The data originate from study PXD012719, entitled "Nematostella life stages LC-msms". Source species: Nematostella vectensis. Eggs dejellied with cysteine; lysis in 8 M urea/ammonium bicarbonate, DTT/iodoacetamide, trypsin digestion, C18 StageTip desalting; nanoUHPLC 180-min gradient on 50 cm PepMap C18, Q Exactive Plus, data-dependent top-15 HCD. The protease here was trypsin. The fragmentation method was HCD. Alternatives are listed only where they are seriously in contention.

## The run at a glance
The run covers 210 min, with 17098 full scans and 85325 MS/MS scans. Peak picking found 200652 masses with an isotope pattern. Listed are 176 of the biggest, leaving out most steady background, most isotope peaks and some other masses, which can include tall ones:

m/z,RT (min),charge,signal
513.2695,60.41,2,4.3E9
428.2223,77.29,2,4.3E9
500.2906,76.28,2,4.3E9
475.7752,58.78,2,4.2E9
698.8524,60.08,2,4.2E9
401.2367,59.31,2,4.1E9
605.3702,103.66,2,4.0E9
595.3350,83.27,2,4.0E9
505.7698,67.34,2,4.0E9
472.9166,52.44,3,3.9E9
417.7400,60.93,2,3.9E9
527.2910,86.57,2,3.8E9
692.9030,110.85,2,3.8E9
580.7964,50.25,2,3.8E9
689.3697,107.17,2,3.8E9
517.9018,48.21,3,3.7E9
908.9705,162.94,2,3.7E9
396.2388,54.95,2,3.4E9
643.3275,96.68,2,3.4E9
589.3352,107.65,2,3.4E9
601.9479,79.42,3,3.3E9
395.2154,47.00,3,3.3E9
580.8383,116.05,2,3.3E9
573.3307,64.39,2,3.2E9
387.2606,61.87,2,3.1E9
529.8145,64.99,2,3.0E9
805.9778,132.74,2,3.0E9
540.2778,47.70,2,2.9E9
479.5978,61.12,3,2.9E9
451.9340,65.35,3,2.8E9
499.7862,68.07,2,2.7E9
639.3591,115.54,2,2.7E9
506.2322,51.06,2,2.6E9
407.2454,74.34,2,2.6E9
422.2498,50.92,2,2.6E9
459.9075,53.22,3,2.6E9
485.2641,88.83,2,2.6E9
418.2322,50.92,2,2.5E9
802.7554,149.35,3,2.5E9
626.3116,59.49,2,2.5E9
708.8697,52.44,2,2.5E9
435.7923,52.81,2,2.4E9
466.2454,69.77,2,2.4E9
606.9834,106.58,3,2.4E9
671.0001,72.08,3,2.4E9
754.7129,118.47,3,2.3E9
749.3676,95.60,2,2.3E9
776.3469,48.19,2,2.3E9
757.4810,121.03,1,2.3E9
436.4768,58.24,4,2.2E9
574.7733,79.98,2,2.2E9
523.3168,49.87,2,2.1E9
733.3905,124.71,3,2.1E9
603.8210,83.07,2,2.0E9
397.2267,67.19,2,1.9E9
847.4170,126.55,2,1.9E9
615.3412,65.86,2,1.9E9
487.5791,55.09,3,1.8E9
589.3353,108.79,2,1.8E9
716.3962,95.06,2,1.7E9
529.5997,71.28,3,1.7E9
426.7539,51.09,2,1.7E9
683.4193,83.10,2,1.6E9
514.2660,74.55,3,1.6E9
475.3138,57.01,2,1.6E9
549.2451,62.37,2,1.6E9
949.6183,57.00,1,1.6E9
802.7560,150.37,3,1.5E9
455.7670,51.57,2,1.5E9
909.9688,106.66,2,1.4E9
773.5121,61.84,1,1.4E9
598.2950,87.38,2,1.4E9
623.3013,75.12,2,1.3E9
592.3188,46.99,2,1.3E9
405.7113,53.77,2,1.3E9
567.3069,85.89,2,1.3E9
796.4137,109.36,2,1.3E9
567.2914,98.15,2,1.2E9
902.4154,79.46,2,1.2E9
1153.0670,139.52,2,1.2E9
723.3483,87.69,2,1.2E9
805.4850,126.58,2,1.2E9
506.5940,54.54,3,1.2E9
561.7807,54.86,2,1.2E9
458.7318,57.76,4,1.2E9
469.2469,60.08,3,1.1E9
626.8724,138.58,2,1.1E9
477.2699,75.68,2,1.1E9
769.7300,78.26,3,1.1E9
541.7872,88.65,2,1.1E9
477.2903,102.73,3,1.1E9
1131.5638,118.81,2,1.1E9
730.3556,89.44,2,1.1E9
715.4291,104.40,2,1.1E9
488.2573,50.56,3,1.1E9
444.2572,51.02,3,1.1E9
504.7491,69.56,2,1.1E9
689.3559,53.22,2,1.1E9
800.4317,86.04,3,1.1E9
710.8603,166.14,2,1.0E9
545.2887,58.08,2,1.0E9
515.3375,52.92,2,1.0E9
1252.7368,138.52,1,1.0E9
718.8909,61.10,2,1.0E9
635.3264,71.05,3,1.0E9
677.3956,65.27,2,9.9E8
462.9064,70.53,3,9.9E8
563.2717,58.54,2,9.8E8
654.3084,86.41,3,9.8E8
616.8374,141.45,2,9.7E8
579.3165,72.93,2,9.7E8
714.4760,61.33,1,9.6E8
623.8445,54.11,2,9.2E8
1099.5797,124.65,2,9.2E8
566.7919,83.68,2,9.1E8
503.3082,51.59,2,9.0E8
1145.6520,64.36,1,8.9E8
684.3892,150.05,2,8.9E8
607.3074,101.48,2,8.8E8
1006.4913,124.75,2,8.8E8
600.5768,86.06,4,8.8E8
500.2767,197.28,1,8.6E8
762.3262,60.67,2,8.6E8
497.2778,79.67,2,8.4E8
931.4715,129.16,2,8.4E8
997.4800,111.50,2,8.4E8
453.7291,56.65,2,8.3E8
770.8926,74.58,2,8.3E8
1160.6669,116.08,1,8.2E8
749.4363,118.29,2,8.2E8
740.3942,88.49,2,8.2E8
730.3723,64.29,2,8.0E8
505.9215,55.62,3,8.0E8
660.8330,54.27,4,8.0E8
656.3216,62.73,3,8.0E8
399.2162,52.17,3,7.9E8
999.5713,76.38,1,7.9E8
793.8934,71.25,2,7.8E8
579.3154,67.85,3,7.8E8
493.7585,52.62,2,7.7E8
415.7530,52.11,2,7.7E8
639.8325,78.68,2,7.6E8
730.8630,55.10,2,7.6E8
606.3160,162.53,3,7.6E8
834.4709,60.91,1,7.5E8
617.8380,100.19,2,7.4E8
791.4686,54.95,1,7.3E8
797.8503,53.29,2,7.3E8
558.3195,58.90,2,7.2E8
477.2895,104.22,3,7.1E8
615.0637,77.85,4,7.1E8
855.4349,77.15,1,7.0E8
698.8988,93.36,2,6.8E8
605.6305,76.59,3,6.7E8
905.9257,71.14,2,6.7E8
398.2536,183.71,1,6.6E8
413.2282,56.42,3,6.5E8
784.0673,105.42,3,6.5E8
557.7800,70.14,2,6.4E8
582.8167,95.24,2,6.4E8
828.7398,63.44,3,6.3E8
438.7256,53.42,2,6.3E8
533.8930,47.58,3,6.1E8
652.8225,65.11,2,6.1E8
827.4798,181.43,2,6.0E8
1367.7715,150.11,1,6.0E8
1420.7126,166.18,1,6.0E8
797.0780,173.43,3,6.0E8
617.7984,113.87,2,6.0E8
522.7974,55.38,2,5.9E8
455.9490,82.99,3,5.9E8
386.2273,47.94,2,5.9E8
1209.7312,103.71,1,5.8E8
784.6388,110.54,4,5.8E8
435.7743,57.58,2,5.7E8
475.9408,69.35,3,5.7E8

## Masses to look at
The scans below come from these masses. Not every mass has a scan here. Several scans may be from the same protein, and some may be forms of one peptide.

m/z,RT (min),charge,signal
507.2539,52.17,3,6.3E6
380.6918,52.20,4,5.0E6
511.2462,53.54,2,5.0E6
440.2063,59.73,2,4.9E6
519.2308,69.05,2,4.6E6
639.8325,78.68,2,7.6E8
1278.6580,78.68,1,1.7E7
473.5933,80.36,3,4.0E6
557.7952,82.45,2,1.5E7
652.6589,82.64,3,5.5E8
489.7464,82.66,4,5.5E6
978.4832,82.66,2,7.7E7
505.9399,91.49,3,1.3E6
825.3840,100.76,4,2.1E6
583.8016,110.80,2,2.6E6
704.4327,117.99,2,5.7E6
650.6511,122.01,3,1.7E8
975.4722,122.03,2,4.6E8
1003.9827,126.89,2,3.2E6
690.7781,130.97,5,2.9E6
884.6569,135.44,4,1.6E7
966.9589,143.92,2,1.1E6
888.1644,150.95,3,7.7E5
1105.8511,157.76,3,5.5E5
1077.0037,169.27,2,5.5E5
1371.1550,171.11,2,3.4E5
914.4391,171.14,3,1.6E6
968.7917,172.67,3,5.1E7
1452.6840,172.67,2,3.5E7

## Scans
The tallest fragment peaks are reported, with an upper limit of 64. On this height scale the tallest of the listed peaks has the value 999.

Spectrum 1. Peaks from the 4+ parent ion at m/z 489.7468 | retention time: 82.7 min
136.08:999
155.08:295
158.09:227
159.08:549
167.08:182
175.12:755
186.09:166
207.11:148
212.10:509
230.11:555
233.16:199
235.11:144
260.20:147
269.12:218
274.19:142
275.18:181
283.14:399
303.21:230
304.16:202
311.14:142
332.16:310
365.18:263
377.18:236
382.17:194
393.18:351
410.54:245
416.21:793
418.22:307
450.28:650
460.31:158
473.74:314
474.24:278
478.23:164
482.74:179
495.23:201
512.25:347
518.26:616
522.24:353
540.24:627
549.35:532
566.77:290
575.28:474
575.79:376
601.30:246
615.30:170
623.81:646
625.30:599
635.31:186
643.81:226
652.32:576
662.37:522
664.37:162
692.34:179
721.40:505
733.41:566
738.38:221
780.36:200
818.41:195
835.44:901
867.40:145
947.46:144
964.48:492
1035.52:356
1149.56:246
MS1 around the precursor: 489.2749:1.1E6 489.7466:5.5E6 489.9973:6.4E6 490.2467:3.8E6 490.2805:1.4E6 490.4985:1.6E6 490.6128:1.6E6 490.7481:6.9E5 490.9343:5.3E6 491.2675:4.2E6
Top hit: TGAYFLGPNAENGN(+0.98)VFKR 98%
What each peak is: imm(Y) 136.08; int. GP 155.08; y1-NH3 158.09; b2 159.08; y1 175.12; int. NA 186.09; int. AY-CO 207.11; b3-H2O 212.10; b3 230.11; int. AY 235.11; int. GPN 269.12; y4 2+ 275.18; int. PNA 283.14; y2 303.21; int. YF 311.14; a4 365.18; int. AYF 382.17; b4 393.18; y11 3+ 416.21; y7 2+ 418.22; y3 450.28; y8-H2O 2+ 473.74; y8-NH3 2+ 474.24; y8 2+ 482.74; a5 512.25; y9 2+ 518.26; b5-H2O 522.24; b5 540.24; y4 549.35; y10-NH3 2+ 566.77; y10 2+ 575.28; y11-NH3 2+ 615.30; y11 2+ 623.81; y12-NH3 2+ 643.81; y12 2+ 652.32; y5 664.37; b7-H2O 692.34; y6 721.40; y7-NH3 818.41; y7 835.44; y8-NH3 947.46; y8 964.48; y9 1035.52; y10 1149.56

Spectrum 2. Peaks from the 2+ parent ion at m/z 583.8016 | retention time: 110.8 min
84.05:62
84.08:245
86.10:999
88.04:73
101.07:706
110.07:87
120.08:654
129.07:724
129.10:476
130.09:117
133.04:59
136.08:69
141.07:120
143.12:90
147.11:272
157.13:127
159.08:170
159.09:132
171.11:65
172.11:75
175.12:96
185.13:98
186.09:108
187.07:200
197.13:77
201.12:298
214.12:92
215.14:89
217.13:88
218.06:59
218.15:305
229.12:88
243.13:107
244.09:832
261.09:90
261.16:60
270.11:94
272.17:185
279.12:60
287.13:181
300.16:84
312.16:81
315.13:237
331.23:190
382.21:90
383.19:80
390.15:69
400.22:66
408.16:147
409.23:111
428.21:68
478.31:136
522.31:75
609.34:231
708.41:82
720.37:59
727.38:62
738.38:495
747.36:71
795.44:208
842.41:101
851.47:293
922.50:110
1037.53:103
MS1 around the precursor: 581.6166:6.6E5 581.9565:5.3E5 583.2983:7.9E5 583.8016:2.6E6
Top hit: GADALEMFLAK picked at isotope +1 99%
What each peak is: imm(E-H2O) 84.05; imm(K-NH3) 84.08; imm(L/I) 86.10; imm(D) 88.04; a2 101.07; imm(F) 120.08; b2 129.07; y1-H2O 129.10; y1-NH3 130.09; y1 147.11; int. AL-CO 157.13; int. AD-CO 159.08; int. AL 185.13; int. AD 187.07; y2-NH3 201.12; int. LE-CO 215.14; y2 218.15; int. LE 243.13; b3 244.09; int. EM 261.09; int. FL 261.16; int. MF 279.12; a4 287.13; int. DAL 300.16; b4 315.13; y3 331.23; int. EMF-H2O 390.15; a5 400.22; int. EMF 408.16; b5 428.21; y4 478.31; y5 609.34; y6-H2O 720.37; y6 738.38; y7 851.47; y8 922.50; y9 1037.53

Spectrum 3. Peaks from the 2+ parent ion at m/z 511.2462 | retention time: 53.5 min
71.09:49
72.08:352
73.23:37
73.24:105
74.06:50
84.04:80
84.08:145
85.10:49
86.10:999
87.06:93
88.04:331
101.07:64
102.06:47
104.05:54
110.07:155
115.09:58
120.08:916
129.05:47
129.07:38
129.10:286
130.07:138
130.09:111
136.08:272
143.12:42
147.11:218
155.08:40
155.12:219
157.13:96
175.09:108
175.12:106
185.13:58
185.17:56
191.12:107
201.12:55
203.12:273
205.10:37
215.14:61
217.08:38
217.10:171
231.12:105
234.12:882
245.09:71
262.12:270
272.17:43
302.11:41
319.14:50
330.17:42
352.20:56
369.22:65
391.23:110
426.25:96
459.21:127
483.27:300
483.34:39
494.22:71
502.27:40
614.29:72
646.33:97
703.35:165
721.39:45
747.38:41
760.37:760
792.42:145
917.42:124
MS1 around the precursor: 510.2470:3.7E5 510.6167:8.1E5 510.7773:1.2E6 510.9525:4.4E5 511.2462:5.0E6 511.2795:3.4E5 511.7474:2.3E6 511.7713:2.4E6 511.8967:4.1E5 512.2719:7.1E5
Top hit: NFGGYGGPPR 99%
What each peak is: a1 87.06; imm(F) 120.08; imm(Y) 136.08; int. GP 155.08; y1 175.12; int. FG 205.10; a2 234.12; b2-NH3 245.09; b2 262.12; y2 272.17; b3-NH3 302.11; b3 319.14; y3-NH3 352.20; y3 369.22; y4 426.25; y5 483.27; y6 646.33; y7 703.35; y8 760.37

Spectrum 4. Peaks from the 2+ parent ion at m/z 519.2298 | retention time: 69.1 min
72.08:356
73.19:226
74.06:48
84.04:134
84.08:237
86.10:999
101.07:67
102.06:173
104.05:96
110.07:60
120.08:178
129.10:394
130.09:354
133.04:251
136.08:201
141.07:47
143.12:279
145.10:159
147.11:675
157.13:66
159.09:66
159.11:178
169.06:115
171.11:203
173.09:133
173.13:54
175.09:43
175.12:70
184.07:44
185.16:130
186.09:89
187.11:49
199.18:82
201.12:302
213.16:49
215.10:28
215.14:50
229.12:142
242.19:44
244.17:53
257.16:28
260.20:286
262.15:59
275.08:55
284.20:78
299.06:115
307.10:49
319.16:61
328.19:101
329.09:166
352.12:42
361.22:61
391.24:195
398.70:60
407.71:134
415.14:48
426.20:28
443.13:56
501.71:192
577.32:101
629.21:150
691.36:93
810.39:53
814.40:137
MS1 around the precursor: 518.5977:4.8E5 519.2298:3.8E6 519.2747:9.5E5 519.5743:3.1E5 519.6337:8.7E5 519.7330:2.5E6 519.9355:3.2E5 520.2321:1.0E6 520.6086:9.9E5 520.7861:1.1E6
Top hit: EGC(+57.02)NWMLK 99%
What each peak is: imm(E-H2O) 84.04; imm(K-NH3) 84.08; imm(L/I) 86.10; a1 102.06; imm(M) 104.05; y1-H2O 129.10; y1-NH3 130.09; imm(C(cam)) 133.04; y1 147.11; imm(W) 159.09; b2-H2O 169.06; y2-H2O 242.19; y2 260.20; b3-H2O 329.09; y3 391.24; y6 2+ 426.20; b4-H2O 443.13; y4 577.32; b5-H2O 629.21; y5 691.36

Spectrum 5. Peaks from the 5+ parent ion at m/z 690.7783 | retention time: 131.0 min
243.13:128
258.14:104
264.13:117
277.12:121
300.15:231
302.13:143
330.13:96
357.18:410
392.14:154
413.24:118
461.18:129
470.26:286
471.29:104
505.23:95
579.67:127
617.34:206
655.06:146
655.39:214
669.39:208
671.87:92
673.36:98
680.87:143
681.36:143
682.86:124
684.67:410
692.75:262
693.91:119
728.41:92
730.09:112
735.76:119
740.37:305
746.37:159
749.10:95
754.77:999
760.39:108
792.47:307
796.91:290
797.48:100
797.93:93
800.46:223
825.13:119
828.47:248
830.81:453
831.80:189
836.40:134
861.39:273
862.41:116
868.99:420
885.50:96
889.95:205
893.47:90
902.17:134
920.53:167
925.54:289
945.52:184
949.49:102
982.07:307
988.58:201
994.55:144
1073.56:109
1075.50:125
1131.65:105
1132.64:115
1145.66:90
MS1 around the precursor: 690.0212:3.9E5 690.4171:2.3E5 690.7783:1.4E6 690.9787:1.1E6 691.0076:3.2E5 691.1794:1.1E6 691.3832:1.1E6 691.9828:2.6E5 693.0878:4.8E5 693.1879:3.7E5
Top hit: NIELFEDVDLGEILLHNVGLAGYKKPTPVQK 99%
What each peak is: int. IE 243.13; y2-NH3 258.14; int. FE 277.12; int. LGE 300.15; int. DVD 330.13; b3 357.18; int. FED 392.14; int. LGEI 413.24; b4 470.26; y4 471.29; int. LFED 505.23; y16 3+ 579.67; b5 617.34; y18 3+ 655.06; y18 3+ isotope 655.39; y6 669.39; y19 3+ 692.75; y13 2+ 693.91; y20 3+ 735.76; b6 746.37; y21 3+ 754.77; y22 3+ 792.47; y7 797.48; y15 2+ 800.46; y23 3+ 830.81; b7 861.39; y16 2+ 868.99; y25 3+ 902.17; y17 2+ 925.54; y18 2+ 982.07; b9 1075.50; y21 2+ 1131.65; y10 1145.66

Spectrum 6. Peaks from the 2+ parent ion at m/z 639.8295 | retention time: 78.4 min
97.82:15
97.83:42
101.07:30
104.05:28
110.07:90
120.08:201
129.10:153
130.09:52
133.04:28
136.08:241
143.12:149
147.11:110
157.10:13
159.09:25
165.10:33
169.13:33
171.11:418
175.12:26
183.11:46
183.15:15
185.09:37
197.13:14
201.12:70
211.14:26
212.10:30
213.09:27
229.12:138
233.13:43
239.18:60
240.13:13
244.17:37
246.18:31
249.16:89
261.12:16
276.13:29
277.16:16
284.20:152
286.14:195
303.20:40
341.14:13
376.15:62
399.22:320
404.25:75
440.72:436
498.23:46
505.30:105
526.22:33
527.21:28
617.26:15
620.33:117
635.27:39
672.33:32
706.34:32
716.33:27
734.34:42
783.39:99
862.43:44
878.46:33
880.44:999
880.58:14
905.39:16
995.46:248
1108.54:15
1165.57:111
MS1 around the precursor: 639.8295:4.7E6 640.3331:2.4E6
Top hit: LGLDPYDTTGVK 99%
What each peak is: y1-H2O 129.10; y1-NH3 130.09; imm(Y) 136.08; a2 143.12; y1 147.11; int. GV 157.10; b2 171.11; int. DP-CO 185.09; int. LD-CO 201.12; int. DP 213.09; int. LD 229.12; int. PY-CO 233.13; y2 246.18; int. PY 261.12; b3 284.20; int. GLD 286.14; y3 303.20; int. DPY 376.15; b4 399.22; y4 404.25; y8 2+ 440.72; y9 2+ 498.23; y5 505.30; y6 620.33; int. PYDTTG 635.27; y7 783.39; y8-H2O 862.43; y8 880.44; y9 995.46; y10 1108.54; y11 1165.57

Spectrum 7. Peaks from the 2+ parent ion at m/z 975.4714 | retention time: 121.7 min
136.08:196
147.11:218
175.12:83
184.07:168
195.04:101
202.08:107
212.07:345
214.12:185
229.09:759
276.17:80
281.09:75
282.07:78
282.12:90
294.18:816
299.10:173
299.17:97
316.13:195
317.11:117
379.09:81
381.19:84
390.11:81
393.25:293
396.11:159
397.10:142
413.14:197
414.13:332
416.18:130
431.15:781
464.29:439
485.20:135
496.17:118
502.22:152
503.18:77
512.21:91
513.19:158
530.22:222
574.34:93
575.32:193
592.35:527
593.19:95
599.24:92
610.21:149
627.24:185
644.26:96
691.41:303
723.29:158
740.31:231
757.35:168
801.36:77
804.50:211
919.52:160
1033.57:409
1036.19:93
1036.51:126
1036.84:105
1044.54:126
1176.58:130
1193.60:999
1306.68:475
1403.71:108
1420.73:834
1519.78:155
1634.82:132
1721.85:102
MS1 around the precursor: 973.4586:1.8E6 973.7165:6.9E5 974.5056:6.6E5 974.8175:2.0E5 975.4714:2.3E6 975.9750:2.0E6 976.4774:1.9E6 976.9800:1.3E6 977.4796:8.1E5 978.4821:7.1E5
Top hit: NNSDVNLC(+57.02)NDLVQAVFK 99%
What each peak is: y1 147.11; int. NS-H2O 184.07; int. NS 202.08; b2-NH3 212.07; int. VN 214.12; b2 229.09; y2-H2O 276.17; y2 294.18; b3-NH3 299.10; int. VQA 299.17; b3 316.13; int. NSD 317.11; int. C(+57.02)ND 390.11; y3 393.25; b4-H2O 413.14; b4-NH3 414.13; int. NSDV 416.18; b4 431.15; y4 464.29; a5 502.22; b5-H2O 512.21; b5-NH3 513.19; b5 530.22; y5-NH3 575.32; y5 592.35; b6-NH3 627.24; b6 644.26; y6 691.41; b7-NH3 740.31; b7 757.35; y7 804.50; y8 919.52; y9 1033.57; y10-NH3 1176.58; y10 1193.60; y11 1306.68; y12-NH3 1403.71; y12 1420.73; y13 1519.78; y14 1634.82; y15 1721.85

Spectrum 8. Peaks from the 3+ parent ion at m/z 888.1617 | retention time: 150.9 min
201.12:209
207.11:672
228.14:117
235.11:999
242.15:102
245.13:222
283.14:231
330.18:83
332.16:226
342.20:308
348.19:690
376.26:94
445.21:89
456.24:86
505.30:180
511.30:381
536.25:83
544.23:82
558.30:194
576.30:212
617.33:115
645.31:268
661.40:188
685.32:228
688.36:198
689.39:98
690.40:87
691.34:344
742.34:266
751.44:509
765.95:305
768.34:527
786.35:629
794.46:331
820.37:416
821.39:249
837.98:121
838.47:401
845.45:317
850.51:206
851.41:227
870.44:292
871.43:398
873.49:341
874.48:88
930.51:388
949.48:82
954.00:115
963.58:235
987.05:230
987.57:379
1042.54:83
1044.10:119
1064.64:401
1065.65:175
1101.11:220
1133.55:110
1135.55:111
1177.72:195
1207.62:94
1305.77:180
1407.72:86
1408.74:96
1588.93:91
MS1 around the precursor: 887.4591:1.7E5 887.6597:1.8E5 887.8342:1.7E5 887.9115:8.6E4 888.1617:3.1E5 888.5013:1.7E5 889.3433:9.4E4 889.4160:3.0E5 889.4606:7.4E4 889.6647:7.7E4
Top hit: SFLLDLLNASGPQQLTLVFVETKK picked at isotope +1 85%; else something unlisted 15%
What each peak is: a2 207.11; int. LN 228.14; b2 235.11; int. QL 242.15; int. GPQ 283.14; b3-H2O 330.18; int. LLD 342.20; b3 348.19; y3 376.26; int. DLLN 456.24; y4 505.30; b5-H2O 558.30; b5 576.30; a6 661.40; b6 689.39; y6 751.44; y13 2+ 765.95; y14 2+ 794.46; y15 2+ 837.98; y7 850.51; y16 2+ 873.49; y17 2+ 930.51; y8 963.58; y18 2+ 987.05; b9 987.57; y9 1064.64; y20 2+ 1101.11; y10 1177.72; y11 1305.77

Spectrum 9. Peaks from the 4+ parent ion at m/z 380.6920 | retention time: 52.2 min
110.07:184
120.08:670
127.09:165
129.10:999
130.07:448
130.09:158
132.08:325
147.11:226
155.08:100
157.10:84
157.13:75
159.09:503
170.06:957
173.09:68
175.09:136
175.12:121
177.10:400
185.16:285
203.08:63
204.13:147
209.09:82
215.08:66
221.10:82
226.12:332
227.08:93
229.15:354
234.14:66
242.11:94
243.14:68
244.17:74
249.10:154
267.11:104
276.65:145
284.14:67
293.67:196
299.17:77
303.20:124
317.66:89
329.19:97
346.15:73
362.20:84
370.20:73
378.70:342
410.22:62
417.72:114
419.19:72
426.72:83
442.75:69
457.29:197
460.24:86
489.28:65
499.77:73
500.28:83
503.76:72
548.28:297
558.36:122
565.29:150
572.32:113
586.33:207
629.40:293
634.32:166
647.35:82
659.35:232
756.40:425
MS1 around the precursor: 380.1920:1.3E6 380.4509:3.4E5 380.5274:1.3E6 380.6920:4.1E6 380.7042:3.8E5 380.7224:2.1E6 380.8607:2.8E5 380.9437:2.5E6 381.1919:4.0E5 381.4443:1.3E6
Top hit: WGFMNKPSDGRPK 99%
What each peak is: imm(F) 120.08; y1-H2O 129.10; y1-NH3 130.09; y1 147.11; imm(W) 159.09; y4 2+ 229.15; y2 244.17; y7 2+ 378.70; y8 2+ 442.75; y4 457.29; y9 2+ 499.77; y9 2+ isotope 500.28; y10 2+ 565.29; y5 572.32; y6 659.35; y7 756.40

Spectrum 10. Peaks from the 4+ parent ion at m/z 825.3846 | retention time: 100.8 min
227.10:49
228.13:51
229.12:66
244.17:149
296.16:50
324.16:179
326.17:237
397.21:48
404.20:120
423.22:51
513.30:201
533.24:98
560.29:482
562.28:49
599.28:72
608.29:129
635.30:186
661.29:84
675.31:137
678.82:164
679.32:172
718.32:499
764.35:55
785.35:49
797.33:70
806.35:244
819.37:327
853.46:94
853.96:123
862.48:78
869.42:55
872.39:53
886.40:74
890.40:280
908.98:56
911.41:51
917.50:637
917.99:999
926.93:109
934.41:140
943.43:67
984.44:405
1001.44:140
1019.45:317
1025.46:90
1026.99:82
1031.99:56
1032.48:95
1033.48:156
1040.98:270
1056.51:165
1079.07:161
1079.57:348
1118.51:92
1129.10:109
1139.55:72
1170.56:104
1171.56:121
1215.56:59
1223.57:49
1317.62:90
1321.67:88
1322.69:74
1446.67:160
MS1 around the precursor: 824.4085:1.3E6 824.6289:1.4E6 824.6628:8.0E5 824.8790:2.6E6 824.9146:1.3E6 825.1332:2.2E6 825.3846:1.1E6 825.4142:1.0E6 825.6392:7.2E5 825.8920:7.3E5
Top hit: DLFASHNTGINFEKYDDIPVEATGQEC(+57.02)PK picked at isotope +3 99%
What each peak is: int. IN 228.13; b2 229.12; y2 244.17; int. DIP 326.17; int. PVEA 397.21; y3 404.20; y4 533.24; y11-H2O 2+ 599.28; y11 2+ 608.29; y5 661.29; y6 718.32; b7 785.35; y7 819.37; b15 2+ 869.42; y8-H2O 872.39; b8 886.40; y8 890.40; b16 2+ 926.93; b9 943.43; b17 2+ 984.44; y9-H2O 1001.44; y9 1019.45; b18-H2O 2+ 1031.99; b18-NH3 2+ 1032.48; b18 2+ 1040.98; b10 1056.51; y10 1118.51; b11 1170.56; b11 isotope 1171.56; y11 1215.56; b12 1317.62; b13 1446.67

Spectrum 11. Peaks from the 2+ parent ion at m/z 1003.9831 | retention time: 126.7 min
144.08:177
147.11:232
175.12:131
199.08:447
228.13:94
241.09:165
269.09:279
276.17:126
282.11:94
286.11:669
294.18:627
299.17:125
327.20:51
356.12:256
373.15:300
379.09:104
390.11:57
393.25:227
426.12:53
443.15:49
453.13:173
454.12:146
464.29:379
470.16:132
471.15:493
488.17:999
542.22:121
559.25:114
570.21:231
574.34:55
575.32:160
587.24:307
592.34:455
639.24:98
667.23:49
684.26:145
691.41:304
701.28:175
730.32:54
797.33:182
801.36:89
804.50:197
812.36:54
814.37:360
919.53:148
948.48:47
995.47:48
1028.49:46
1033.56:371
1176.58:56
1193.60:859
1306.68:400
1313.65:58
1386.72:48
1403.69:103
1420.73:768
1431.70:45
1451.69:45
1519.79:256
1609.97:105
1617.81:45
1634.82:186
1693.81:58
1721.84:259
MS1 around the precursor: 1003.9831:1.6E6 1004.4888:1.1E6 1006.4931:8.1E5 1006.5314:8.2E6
Top hit: not identified

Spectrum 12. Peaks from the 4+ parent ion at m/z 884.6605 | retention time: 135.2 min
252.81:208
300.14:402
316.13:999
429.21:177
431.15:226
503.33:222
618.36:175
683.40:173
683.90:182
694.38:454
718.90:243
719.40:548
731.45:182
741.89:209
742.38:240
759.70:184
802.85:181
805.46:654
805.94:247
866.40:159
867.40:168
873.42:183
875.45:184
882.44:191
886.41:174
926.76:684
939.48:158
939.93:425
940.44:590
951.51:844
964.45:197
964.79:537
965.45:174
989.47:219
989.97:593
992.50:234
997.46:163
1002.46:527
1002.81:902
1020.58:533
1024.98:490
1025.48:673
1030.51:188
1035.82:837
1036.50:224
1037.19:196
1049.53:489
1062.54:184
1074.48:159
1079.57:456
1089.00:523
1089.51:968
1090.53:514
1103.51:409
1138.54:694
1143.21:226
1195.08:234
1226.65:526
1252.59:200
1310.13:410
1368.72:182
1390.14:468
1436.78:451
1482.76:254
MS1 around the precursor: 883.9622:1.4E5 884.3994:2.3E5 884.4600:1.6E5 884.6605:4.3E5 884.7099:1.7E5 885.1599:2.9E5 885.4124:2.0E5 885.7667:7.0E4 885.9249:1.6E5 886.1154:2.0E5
Top hit: NNSDVNLC(+57.02)NDLVQAVFKDLC(+57.02)MSDDRVSSYR picked at isotope +1 80%; else NNSDVNLC(+57.02)N(+0.98)DLVQAVFKDLC(+57.02)MSDDRVSSYR 15%
What each peak is (top candidate): b3 316.13; b4 431.15; y14 2+ 866.40; y22 3+ 873.42; y7 882.44; y23 3+ 926.76; y15 2+ 939.93; y24 3+ 964.45; y24 3+ isotope 964.79; y16 2+ 989.47; y16 2+ isotope 989.97; y8 997.46; y25 3+ 1002.46; y17 2+ 1024.98; y17 2+ isotope 1025.48; y18 2+ 1089.00; y18 2+ isotope 1089.51; y19 2+ 1138.54; y20 2+ 1195.08; y21 2+ 1252.59

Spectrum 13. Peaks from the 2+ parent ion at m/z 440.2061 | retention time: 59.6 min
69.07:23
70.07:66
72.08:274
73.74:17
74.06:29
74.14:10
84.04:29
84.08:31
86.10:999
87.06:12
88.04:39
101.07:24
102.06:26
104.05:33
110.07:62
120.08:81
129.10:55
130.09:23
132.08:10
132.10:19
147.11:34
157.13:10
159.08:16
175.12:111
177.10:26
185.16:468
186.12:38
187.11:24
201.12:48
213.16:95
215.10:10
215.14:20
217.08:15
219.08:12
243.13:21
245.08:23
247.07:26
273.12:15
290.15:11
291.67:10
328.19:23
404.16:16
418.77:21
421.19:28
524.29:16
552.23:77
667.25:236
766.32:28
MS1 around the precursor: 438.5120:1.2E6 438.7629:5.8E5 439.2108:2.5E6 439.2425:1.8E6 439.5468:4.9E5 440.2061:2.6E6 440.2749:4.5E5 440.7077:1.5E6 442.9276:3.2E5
Top hit: LVDMMDR 99%
What each peak is: imm(V) 72.08; imm(L/I) 86.10; imm(D) 88.04; imm(M) 104.05; y1 175.12; a2 185.16; int. VD-CO 187.11; b2 213.16; int. VD 215.10; int. DM-CO 219.08; int. DM 247.07; y2-NH3 273.12; y2 290.15; b3 328.19; y3-NH3 404.16; y3 421.19; y4 552.23; y5 667.25; y6 766.32

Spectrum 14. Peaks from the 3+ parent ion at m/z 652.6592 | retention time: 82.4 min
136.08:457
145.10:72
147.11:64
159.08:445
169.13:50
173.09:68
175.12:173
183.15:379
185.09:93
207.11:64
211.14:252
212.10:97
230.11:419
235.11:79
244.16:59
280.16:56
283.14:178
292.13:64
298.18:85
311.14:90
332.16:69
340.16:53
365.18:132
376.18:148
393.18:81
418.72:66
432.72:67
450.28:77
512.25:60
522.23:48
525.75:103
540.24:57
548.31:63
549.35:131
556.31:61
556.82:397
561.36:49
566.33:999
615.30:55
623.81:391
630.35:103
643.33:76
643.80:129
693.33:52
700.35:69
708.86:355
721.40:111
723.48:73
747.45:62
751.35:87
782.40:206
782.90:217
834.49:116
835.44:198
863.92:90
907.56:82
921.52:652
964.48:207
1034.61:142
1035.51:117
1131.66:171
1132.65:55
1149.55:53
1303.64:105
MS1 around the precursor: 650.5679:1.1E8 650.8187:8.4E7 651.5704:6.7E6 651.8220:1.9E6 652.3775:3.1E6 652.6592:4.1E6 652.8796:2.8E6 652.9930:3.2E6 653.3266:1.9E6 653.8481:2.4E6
Same neutral mass as scan 1, at another charge and at about the same time. The peaks in common include that scan's y1, y3, y4, y6, y7, y8, y10 and y11 2+.
Top hit: TGAYFLGPNAENGN(+0.98)VFKR 85%; else TGAYFLGPNAEN(+0.98)GNVFKR 10%
What each peak is (top candidate): imm(Y) 136.08; b2 159.08; y1 175.12; int. AY-CO 207.11; b3-H2O 212.10; b3 230.11; int. AY 235.11; int. YF-CO 283.14; int. GAY 292.13; int. YF 311.14; int. GPNA 340.16; a4 365.18; b4 393.18; y3 450.28; a5 512.25; b5-H2O 522.23; b5 540.24; y4 549.35; y11-NH3 2+ 615.30; y11 2+ 623.81; y12-NH3 2+ 643.80; y13-NH3 2+ 700.35; y13 2+ 708.86; y6 721.40; y14 2+ 782.40; y14 2+ isotope 782.90; y7 835.44; y15 2+ 863.92; y8 964.48; y10 1149.55; y12 1303.64

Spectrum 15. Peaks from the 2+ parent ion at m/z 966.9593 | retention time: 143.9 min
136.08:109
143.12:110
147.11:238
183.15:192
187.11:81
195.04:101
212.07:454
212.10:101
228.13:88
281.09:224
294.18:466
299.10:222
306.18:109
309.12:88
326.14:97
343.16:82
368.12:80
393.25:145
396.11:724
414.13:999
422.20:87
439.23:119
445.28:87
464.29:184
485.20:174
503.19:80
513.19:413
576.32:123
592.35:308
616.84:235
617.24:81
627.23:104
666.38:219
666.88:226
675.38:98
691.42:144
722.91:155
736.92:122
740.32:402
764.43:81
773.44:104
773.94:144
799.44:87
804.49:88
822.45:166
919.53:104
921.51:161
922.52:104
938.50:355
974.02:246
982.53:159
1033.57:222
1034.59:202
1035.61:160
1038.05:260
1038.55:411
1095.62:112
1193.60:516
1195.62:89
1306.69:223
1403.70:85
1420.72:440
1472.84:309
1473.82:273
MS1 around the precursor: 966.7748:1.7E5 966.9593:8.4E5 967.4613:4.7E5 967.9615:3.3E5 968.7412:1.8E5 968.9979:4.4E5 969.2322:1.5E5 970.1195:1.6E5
Top hit: N(-17.03)NSDVNLC(+57.02)NDLVQAVFK 35%; else NN(-17.03)SDVNLC(+57.02)NDLVQAVFK 35%; else something unlisted 30%
What each peak is (top candidate): y1 147.11; b2-NH3 195.04; b2 212.07; int. NL 228.13; b3-H2O 281.09; y2 294.18; b3 299.10; int. NDL 343.16; y3 393.25; b4-H2O 396.11; b4 414.13; y4 464.29; a5 485.20; int. LC(+57.02)ND 503.19; b5 513.19; y5 592.35; b6 627.23; y6 691.42; b7 740.32; y7 804.49; y8 919.53; y9 1033.57; y10 1193.60; y11 1306.69; y12-NH3 1403.70; y12 1420.72

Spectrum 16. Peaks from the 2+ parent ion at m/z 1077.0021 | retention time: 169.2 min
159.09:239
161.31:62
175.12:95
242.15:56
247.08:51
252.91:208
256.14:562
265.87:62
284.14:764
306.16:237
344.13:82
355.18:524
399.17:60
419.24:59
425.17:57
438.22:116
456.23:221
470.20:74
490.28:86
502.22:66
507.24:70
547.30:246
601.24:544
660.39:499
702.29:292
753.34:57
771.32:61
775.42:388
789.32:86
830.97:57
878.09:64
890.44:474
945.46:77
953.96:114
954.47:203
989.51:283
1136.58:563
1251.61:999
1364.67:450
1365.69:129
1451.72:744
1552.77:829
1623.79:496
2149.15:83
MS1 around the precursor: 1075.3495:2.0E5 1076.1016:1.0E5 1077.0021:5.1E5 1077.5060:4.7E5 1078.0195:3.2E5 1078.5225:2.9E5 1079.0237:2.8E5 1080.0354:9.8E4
Top hit: MDPWATSIDFVDDLGAIMR 99%
What each peak is: imm(W) 159.09; y1 175.12; int. LGA 242.15; b2 247.08; int. PW-CO 256.14; int. PW 284.14; y2 306.16; b3 344.13; int. PWA 355.18; int. DPW 399.17; y3 419.24; int. PWAT 456.23; int. DPWA 470.20; y4 490.28; y5 547.30; b5 601.24; y6 660.39; b6 702.29; b7-H2O 771.32; y7 775.42; b7 789.32; y8 890.44; y17-NH3 2+ 945.46; y17 2+ 953.96; y17 2+ isotope 954.47; y9 989.51; y10 1136.58; y11 1251.61; y12 1364.67; y13 1451.72; y14 1552.77; y15 1623.79

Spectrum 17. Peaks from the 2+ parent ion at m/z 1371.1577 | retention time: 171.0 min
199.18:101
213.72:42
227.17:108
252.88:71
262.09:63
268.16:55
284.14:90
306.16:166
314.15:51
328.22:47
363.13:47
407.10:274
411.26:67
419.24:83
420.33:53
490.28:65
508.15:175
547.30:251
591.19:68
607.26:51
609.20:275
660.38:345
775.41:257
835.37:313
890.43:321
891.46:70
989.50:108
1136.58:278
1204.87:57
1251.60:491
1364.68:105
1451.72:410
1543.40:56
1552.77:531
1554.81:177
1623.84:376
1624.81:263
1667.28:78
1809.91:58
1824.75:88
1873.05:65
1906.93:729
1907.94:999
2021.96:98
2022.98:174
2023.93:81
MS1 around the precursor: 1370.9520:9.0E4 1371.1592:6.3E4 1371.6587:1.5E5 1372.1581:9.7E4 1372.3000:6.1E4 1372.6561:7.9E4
Against scan 16, the neutral mass is about 588.31 Da heavier. Shared peaks include scan 16's y7, y8, y9, y10, y11, y12, y13 and y14. Moved by the same mass: scan 16's b2 to 835.37 (b7 here).
Top hit: IITTC(+57.02)MDPWATSIDFVDDLGAIMR 99%
What each peak is: a2 199.18; b2 227.17; int. TC(+57.02) 262.09; int. PW 284.14; y2 306.16; b3 328.22; int. TTC(+57.02) 363.13; int. C(+57.02)MD 407.10; b4-H2O 411.26; y3 419.24; y4 490.28; int. TC(+57.02)MD 508.15; y5 547.30; y6 660.38; y7 775.41; b7 835.37; y8 890.43; y9 989.50; y10 1136.58; y11 1251.60; y12 1364.68; y13 1451.72; y14 1552.77; y16 1809.91; y17 1906.93; y17 isotope 1907.94; y18 2021.96; y18 isotope 2022.98

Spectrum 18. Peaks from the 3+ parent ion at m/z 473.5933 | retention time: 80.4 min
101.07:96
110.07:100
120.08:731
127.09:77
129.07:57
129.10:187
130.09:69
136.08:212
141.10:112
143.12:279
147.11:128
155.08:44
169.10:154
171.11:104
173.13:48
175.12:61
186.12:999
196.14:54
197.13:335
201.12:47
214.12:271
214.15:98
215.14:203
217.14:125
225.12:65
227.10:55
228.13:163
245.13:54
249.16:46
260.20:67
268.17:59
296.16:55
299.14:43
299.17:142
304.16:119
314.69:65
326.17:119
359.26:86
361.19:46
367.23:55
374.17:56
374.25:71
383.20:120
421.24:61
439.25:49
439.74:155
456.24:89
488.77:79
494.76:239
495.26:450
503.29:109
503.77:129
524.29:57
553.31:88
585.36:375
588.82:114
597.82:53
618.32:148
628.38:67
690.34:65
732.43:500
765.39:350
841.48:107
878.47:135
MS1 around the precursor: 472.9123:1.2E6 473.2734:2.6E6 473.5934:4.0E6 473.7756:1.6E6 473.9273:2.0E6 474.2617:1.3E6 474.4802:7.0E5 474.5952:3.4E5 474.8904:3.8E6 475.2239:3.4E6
Top hit: ELAVQIFDEARK 99%
What each peak is: imm(Q) 101.07; imm(F) 120.08; y1-H2O 129.10; y1-NH3 130.09; y1 147.11; a2 215.14; b2-H2O 225.12; b3-H2O 296.16; int. AVQ 299.17; y3 374.25; y6 2+ 383.20; y7 2+ 439.74; y8-H2O 2+ 494.76; y8-NH3 2+ 495.26; y4 503.29; y8 2+ 503.77; y9 2+ 553.31; y10 2+ 588.82; y5 618.32; y6 765.39; y7 878.47

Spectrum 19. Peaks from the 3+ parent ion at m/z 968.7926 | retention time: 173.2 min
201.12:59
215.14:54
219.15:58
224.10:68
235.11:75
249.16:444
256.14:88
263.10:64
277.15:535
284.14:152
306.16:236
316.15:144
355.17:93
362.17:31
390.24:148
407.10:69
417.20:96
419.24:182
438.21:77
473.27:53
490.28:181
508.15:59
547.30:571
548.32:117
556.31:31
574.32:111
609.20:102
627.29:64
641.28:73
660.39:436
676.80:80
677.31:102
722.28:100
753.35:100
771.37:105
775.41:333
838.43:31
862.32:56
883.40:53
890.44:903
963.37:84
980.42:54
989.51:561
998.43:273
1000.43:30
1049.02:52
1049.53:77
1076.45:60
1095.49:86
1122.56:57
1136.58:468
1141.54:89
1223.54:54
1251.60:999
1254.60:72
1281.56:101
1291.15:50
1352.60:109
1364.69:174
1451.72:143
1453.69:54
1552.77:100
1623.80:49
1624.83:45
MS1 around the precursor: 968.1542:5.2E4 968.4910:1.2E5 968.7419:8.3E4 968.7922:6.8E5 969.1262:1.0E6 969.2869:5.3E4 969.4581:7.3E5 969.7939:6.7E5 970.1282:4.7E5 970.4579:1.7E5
Against scan 17, this peptide measures about 163.06 Da heavier. Recurring here: scan 17's y7, y8, y9, y10, y11, y12, y13 and y14. Shifted by that mass: scan 17's b2 to 390.24 (b3 here), b7 to 998.43 (b8 here).
Top hit: YIITTC(+57.02)MDPWATSIDFVDDLGAIMR 99%
What each peak is: int. SI 201.12; int. IT 215.14; int. DF-CO 235.11; a2 249.16; int. PW-CO 256.14; int. DF 263.10; b2 277.15; int. PW 284.14; y2 306.16; int. SID 316.15; int. DFV 362.17; b3 390.24; int. C(+57.02)MD 407.10; int. TSID 417.20; y3 419.24; b4-H2O 473.27; y4 490.28; int. TC(+57.02)MD 508.15; y5 547.30; b5-H2O 574.32; y6 660.39; y7 775.41; b7 883.40; y8 890.44; b8-H2O 980.42; y9 989.51; b8 998.43; b9 1095.49; y10 1136.58; y11 1251.60; b10 1281.56; b11 1352.60; y12 1364.69; y13 1451.72; y14 1552.77; y15 1623.80

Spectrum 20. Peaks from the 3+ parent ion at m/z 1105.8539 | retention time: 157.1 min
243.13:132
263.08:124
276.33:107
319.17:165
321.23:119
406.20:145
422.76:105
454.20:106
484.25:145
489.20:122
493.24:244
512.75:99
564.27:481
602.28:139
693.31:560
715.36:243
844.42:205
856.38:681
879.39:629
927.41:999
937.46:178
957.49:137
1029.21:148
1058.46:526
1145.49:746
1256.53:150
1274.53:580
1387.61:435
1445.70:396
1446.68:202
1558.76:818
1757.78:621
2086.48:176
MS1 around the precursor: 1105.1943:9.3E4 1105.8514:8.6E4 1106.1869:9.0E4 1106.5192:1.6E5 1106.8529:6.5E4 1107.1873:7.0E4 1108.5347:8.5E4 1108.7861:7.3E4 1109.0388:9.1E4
Top hit: ELMDILEESKQEIPSWLESMAYEASSGSR 98%
What each peak is: b2 243.13; y3 319.17; y4 406.20; int. IPSW 484.25; b4 489.20; y5 493.24; y6 564.27; b5 602.28; y7 693.31; b6 715.36; b7 844.42; y8 856.38; y16 2+ 879.39; y9 927.41; y10 1058.46; y11 1145.49; y12-H2O 1256.53; y12 1274.53; y13 1387.61; b12 1445.70; b25-H2O 2+ 1446.68; b13 1558.76; y16 1757.78

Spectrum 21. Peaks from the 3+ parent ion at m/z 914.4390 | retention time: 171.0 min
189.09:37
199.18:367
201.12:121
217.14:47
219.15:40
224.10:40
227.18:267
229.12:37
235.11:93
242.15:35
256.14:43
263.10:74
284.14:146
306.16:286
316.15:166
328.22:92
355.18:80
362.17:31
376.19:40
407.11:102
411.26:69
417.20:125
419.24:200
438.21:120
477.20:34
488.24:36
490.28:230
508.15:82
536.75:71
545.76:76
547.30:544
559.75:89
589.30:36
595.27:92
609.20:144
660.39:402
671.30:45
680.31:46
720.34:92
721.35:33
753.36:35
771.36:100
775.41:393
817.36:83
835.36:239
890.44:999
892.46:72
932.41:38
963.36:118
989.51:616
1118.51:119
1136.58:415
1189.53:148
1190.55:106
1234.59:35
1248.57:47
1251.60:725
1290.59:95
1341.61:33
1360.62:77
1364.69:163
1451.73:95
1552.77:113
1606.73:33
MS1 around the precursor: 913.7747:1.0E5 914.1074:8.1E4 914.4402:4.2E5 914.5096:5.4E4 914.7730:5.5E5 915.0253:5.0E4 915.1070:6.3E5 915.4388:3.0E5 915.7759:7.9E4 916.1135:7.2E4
Same neutral mass as scan 17, in a different charge state and at about the same time. Shared peaks include scan 17's y7, y8, y9, y10, y11, y12, y13 and y14.
Top hit: IITTC(+57.02)MDPWATSIDFVDDLGAIMR 99%
What each peak is: int. TS 189.09; a2 199.18; int. SI 201.12; b2 227.18; int. ID 229.12; int. DF-CO 235.11; int. LGA 242.15; int. PW-CO 256.14; int. DF 263.10; int. PW 284.14; y2 306.16; int. SID 316.15; b3 328.22; int. PWA 355.18; int. DFV 362.17; int. IDF 376.19; int. C(+57.02)MD 407.11; b4-H2O 411.26; int. TSID 417.20; y3 419.24; int. DFVD 477.20; y4 490.28; int. TC(+57.02)MD 508.15; y5 547.30; b5 589.30; y6 660.39; b6 720.34; y7 775.41; b7-H2O 817.36; b7 835.36; y8 890.44; b8 932.41; y9 989.51; b9 1118.51; y10 1136.58; b10 1189.53; y11-NH3 1234.59; y11 1251.60; b11 1290.59; y12 1364.69; y13 1451.73; y14 1552.77

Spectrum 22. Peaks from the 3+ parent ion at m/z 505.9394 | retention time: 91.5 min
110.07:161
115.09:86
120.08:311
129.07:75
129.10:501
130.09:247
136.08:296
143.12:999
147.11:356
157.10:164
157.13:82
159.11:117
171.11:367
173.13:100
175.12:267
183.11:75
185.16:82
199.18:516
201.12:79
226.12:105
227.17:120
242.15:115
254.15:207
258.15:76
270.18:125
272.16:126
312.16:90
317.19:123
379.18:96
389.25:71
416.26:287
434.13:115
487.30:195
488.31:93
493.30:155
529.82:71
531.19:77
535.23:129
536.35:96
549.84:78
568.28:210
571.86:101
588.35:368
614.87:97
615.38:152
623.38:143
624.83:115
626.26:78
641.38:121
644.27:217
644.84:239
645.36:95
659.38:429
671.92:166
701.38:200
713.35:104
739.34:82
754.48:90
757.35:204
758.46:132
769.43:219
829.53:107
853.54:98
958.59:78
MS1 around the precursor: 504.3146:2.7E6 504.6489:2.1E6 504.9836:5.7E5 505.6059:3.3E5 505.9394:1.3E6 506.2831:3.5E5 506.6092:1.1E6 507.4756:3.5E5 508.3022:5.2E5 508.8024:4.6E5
Top hit: C(+57.02)GDTPILVATAVAAR picked at isotope +1 99%
What each peak is: y1 175.12; int. AVA 242.15; int. VAT-H2O 254.15; int. VAT 272.16; y3 317.19; y4 416.26; b4 434.13; y5 487.30; b5 531.19; y6 588.35; b6-H2O 626.26; y7-H2O 641.38; b6 644.27; y7 659.38; b7-H2O 739.34; b7 757.35

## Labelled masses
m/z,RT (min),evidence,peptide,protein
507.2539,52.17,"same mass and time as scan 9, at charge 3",WGFMNKPSDGRPK,"NADH dehydrogenase [ubiquinone] flavoprotein 1, mitochondrial (A7RST7)"
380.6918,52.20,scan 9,WGFMNKPSDGRPK,"NADH dehydrogenase [ubiquinone] flavoprotein 1, mitochondrial (A7RST7)"
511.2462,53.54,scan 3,NFGGYGGPPR,RNA helicase (A7SM49)
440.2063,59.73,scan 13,LVDMMDR,RNA helicase (A7SM49)
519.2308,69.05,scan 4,EGC(+57.02)NWMLK,"NADH dehydrogenase [ubiquinone] flavoprotein 1, mitochondrial (A7RST7)"
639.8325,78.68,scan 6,LGLDPYDTTGVK,Uncharacterized protein (A7S7J3)
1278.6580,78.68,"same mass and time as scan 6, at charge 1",LGLDPYDTTGVK,Uncharacterized protein (A7S7J3)
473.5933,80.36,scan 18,ELAVQIFDEARK,RNA helicase (A7SM49)
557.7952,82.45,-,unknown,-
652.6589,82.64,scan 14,TGAYFLGPNAENGN(+0.98)VFKR (site uncertain),Uncharacterized protein (A7S7J3)
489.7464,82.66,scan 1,TGAYFLGPNAENGN(+0.98)VFKR,Uncharacterized protein (A7S7J3)
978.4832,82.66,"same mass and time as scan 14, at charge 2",TGAYFLGPNAENGN(+0.98)VFKR (site uncertain),Uncharacterized protein (A7S7J3)
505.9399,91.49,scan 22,C(+57.02)GDTPILVATAVAAR picked at isotope +1,RNA helicase (A7SM49)
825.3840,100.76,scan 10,DLFASHNTGINFEKYDDIPVEATGQEC(+57.02)PK picked at isotope +3,RNA helicase (A7SM49)
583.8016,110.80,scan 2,GADALEMFLAK picked at isotope +1,RNA helicase (A7SM49)
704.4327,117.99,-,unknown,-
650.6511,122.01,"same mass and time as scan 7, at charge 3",NNSDVNLC(+57.02)NDLVQAVFK,Uncharacterized protein (A7S7J3)
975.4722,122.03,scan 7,NNSDVNLC(+57.02)NDLVQAVFK,Uncharacterized protein (A7S7J3)
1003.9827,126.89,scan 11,unknown,-
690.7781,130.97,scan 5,NIELFEDVDLGEILLHNVGLAGYKKPTPVQK,RNA helicase (A7SM49)
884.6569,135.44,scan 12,NNSDVNLC(+57.02)NDLVQAVFKDLC(+57.02)MSDDRVSSYR picked at isotope +1 (uncertain),Uncharacterized protein (A7S7J3)
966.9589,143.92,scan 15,N(-17.03)NSDVNLC(+57.02)NDLVQAVFK (only a guess),"Uncharacterized protein (A7S7J3), if the peptide is right"
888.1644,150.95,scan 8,SFLLDLLNASGPQQLTLVFVETKK picked at isotope +1,RNA helicase (A7SM49)
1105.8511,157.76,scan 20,ELMDILEESKQEIPSWLESMAYEASSGSR,RNA helicase (A7SM49)
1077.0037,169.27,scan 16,MDPWATSIDFVDDLGAIMR,Uncharacterized protein (A7S7J3)
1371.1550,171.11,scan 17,IITTC(+57.02)MDPWATSIDFVDDLGAIMR,Uncharacterized protein (A7S7J3)
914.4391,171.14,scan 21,IITTC(+57.02)MDPWATSIDFVDDLGAIMR,Uncharacterized protein (A7S7J3)
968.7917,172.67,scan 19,YIITTC(+57.02)MDPWATSIDFVDDLGAIMR,Uncharacterized protein (A7S7J3)
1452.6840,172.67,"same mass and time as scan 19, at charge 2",YIITTC(+57.02)MDPWATSIDFVDDLGAIMR,Uncharacterized protein (A7S7J3)

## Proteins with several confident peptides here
- Scans 1, 6, 7, 12, 14, 16, 17, 19 and 21: 7 peptides of Uncharacterized protein (NEMVEDRAFT_v1g208016, A7S7J3). These scans cover residues 24-41, 590-619 and 645-681 of its 696 residues. Scan 15 may belong here too.
- Scans 2, 3, 5, 8, 10, 13, 18, 20 and 22: 9 peptides of RNA helicase (NEMVEDRAFT_v1g235676, A7SM49). These scans cover residues 62-71, 161-220, 285-296, 335-341, 437-471, 497-511 and 563-591 of its 669 residues.
- Scans 4 and 9: 2 peptides of NADH dehydrogenase [ubiquinone] flavoprotein 1, mitochondrial (NEMVEDRAFT_v1g181539, A7RST7). These scans cover residues 110-122 and 398-405 of its 477 residues.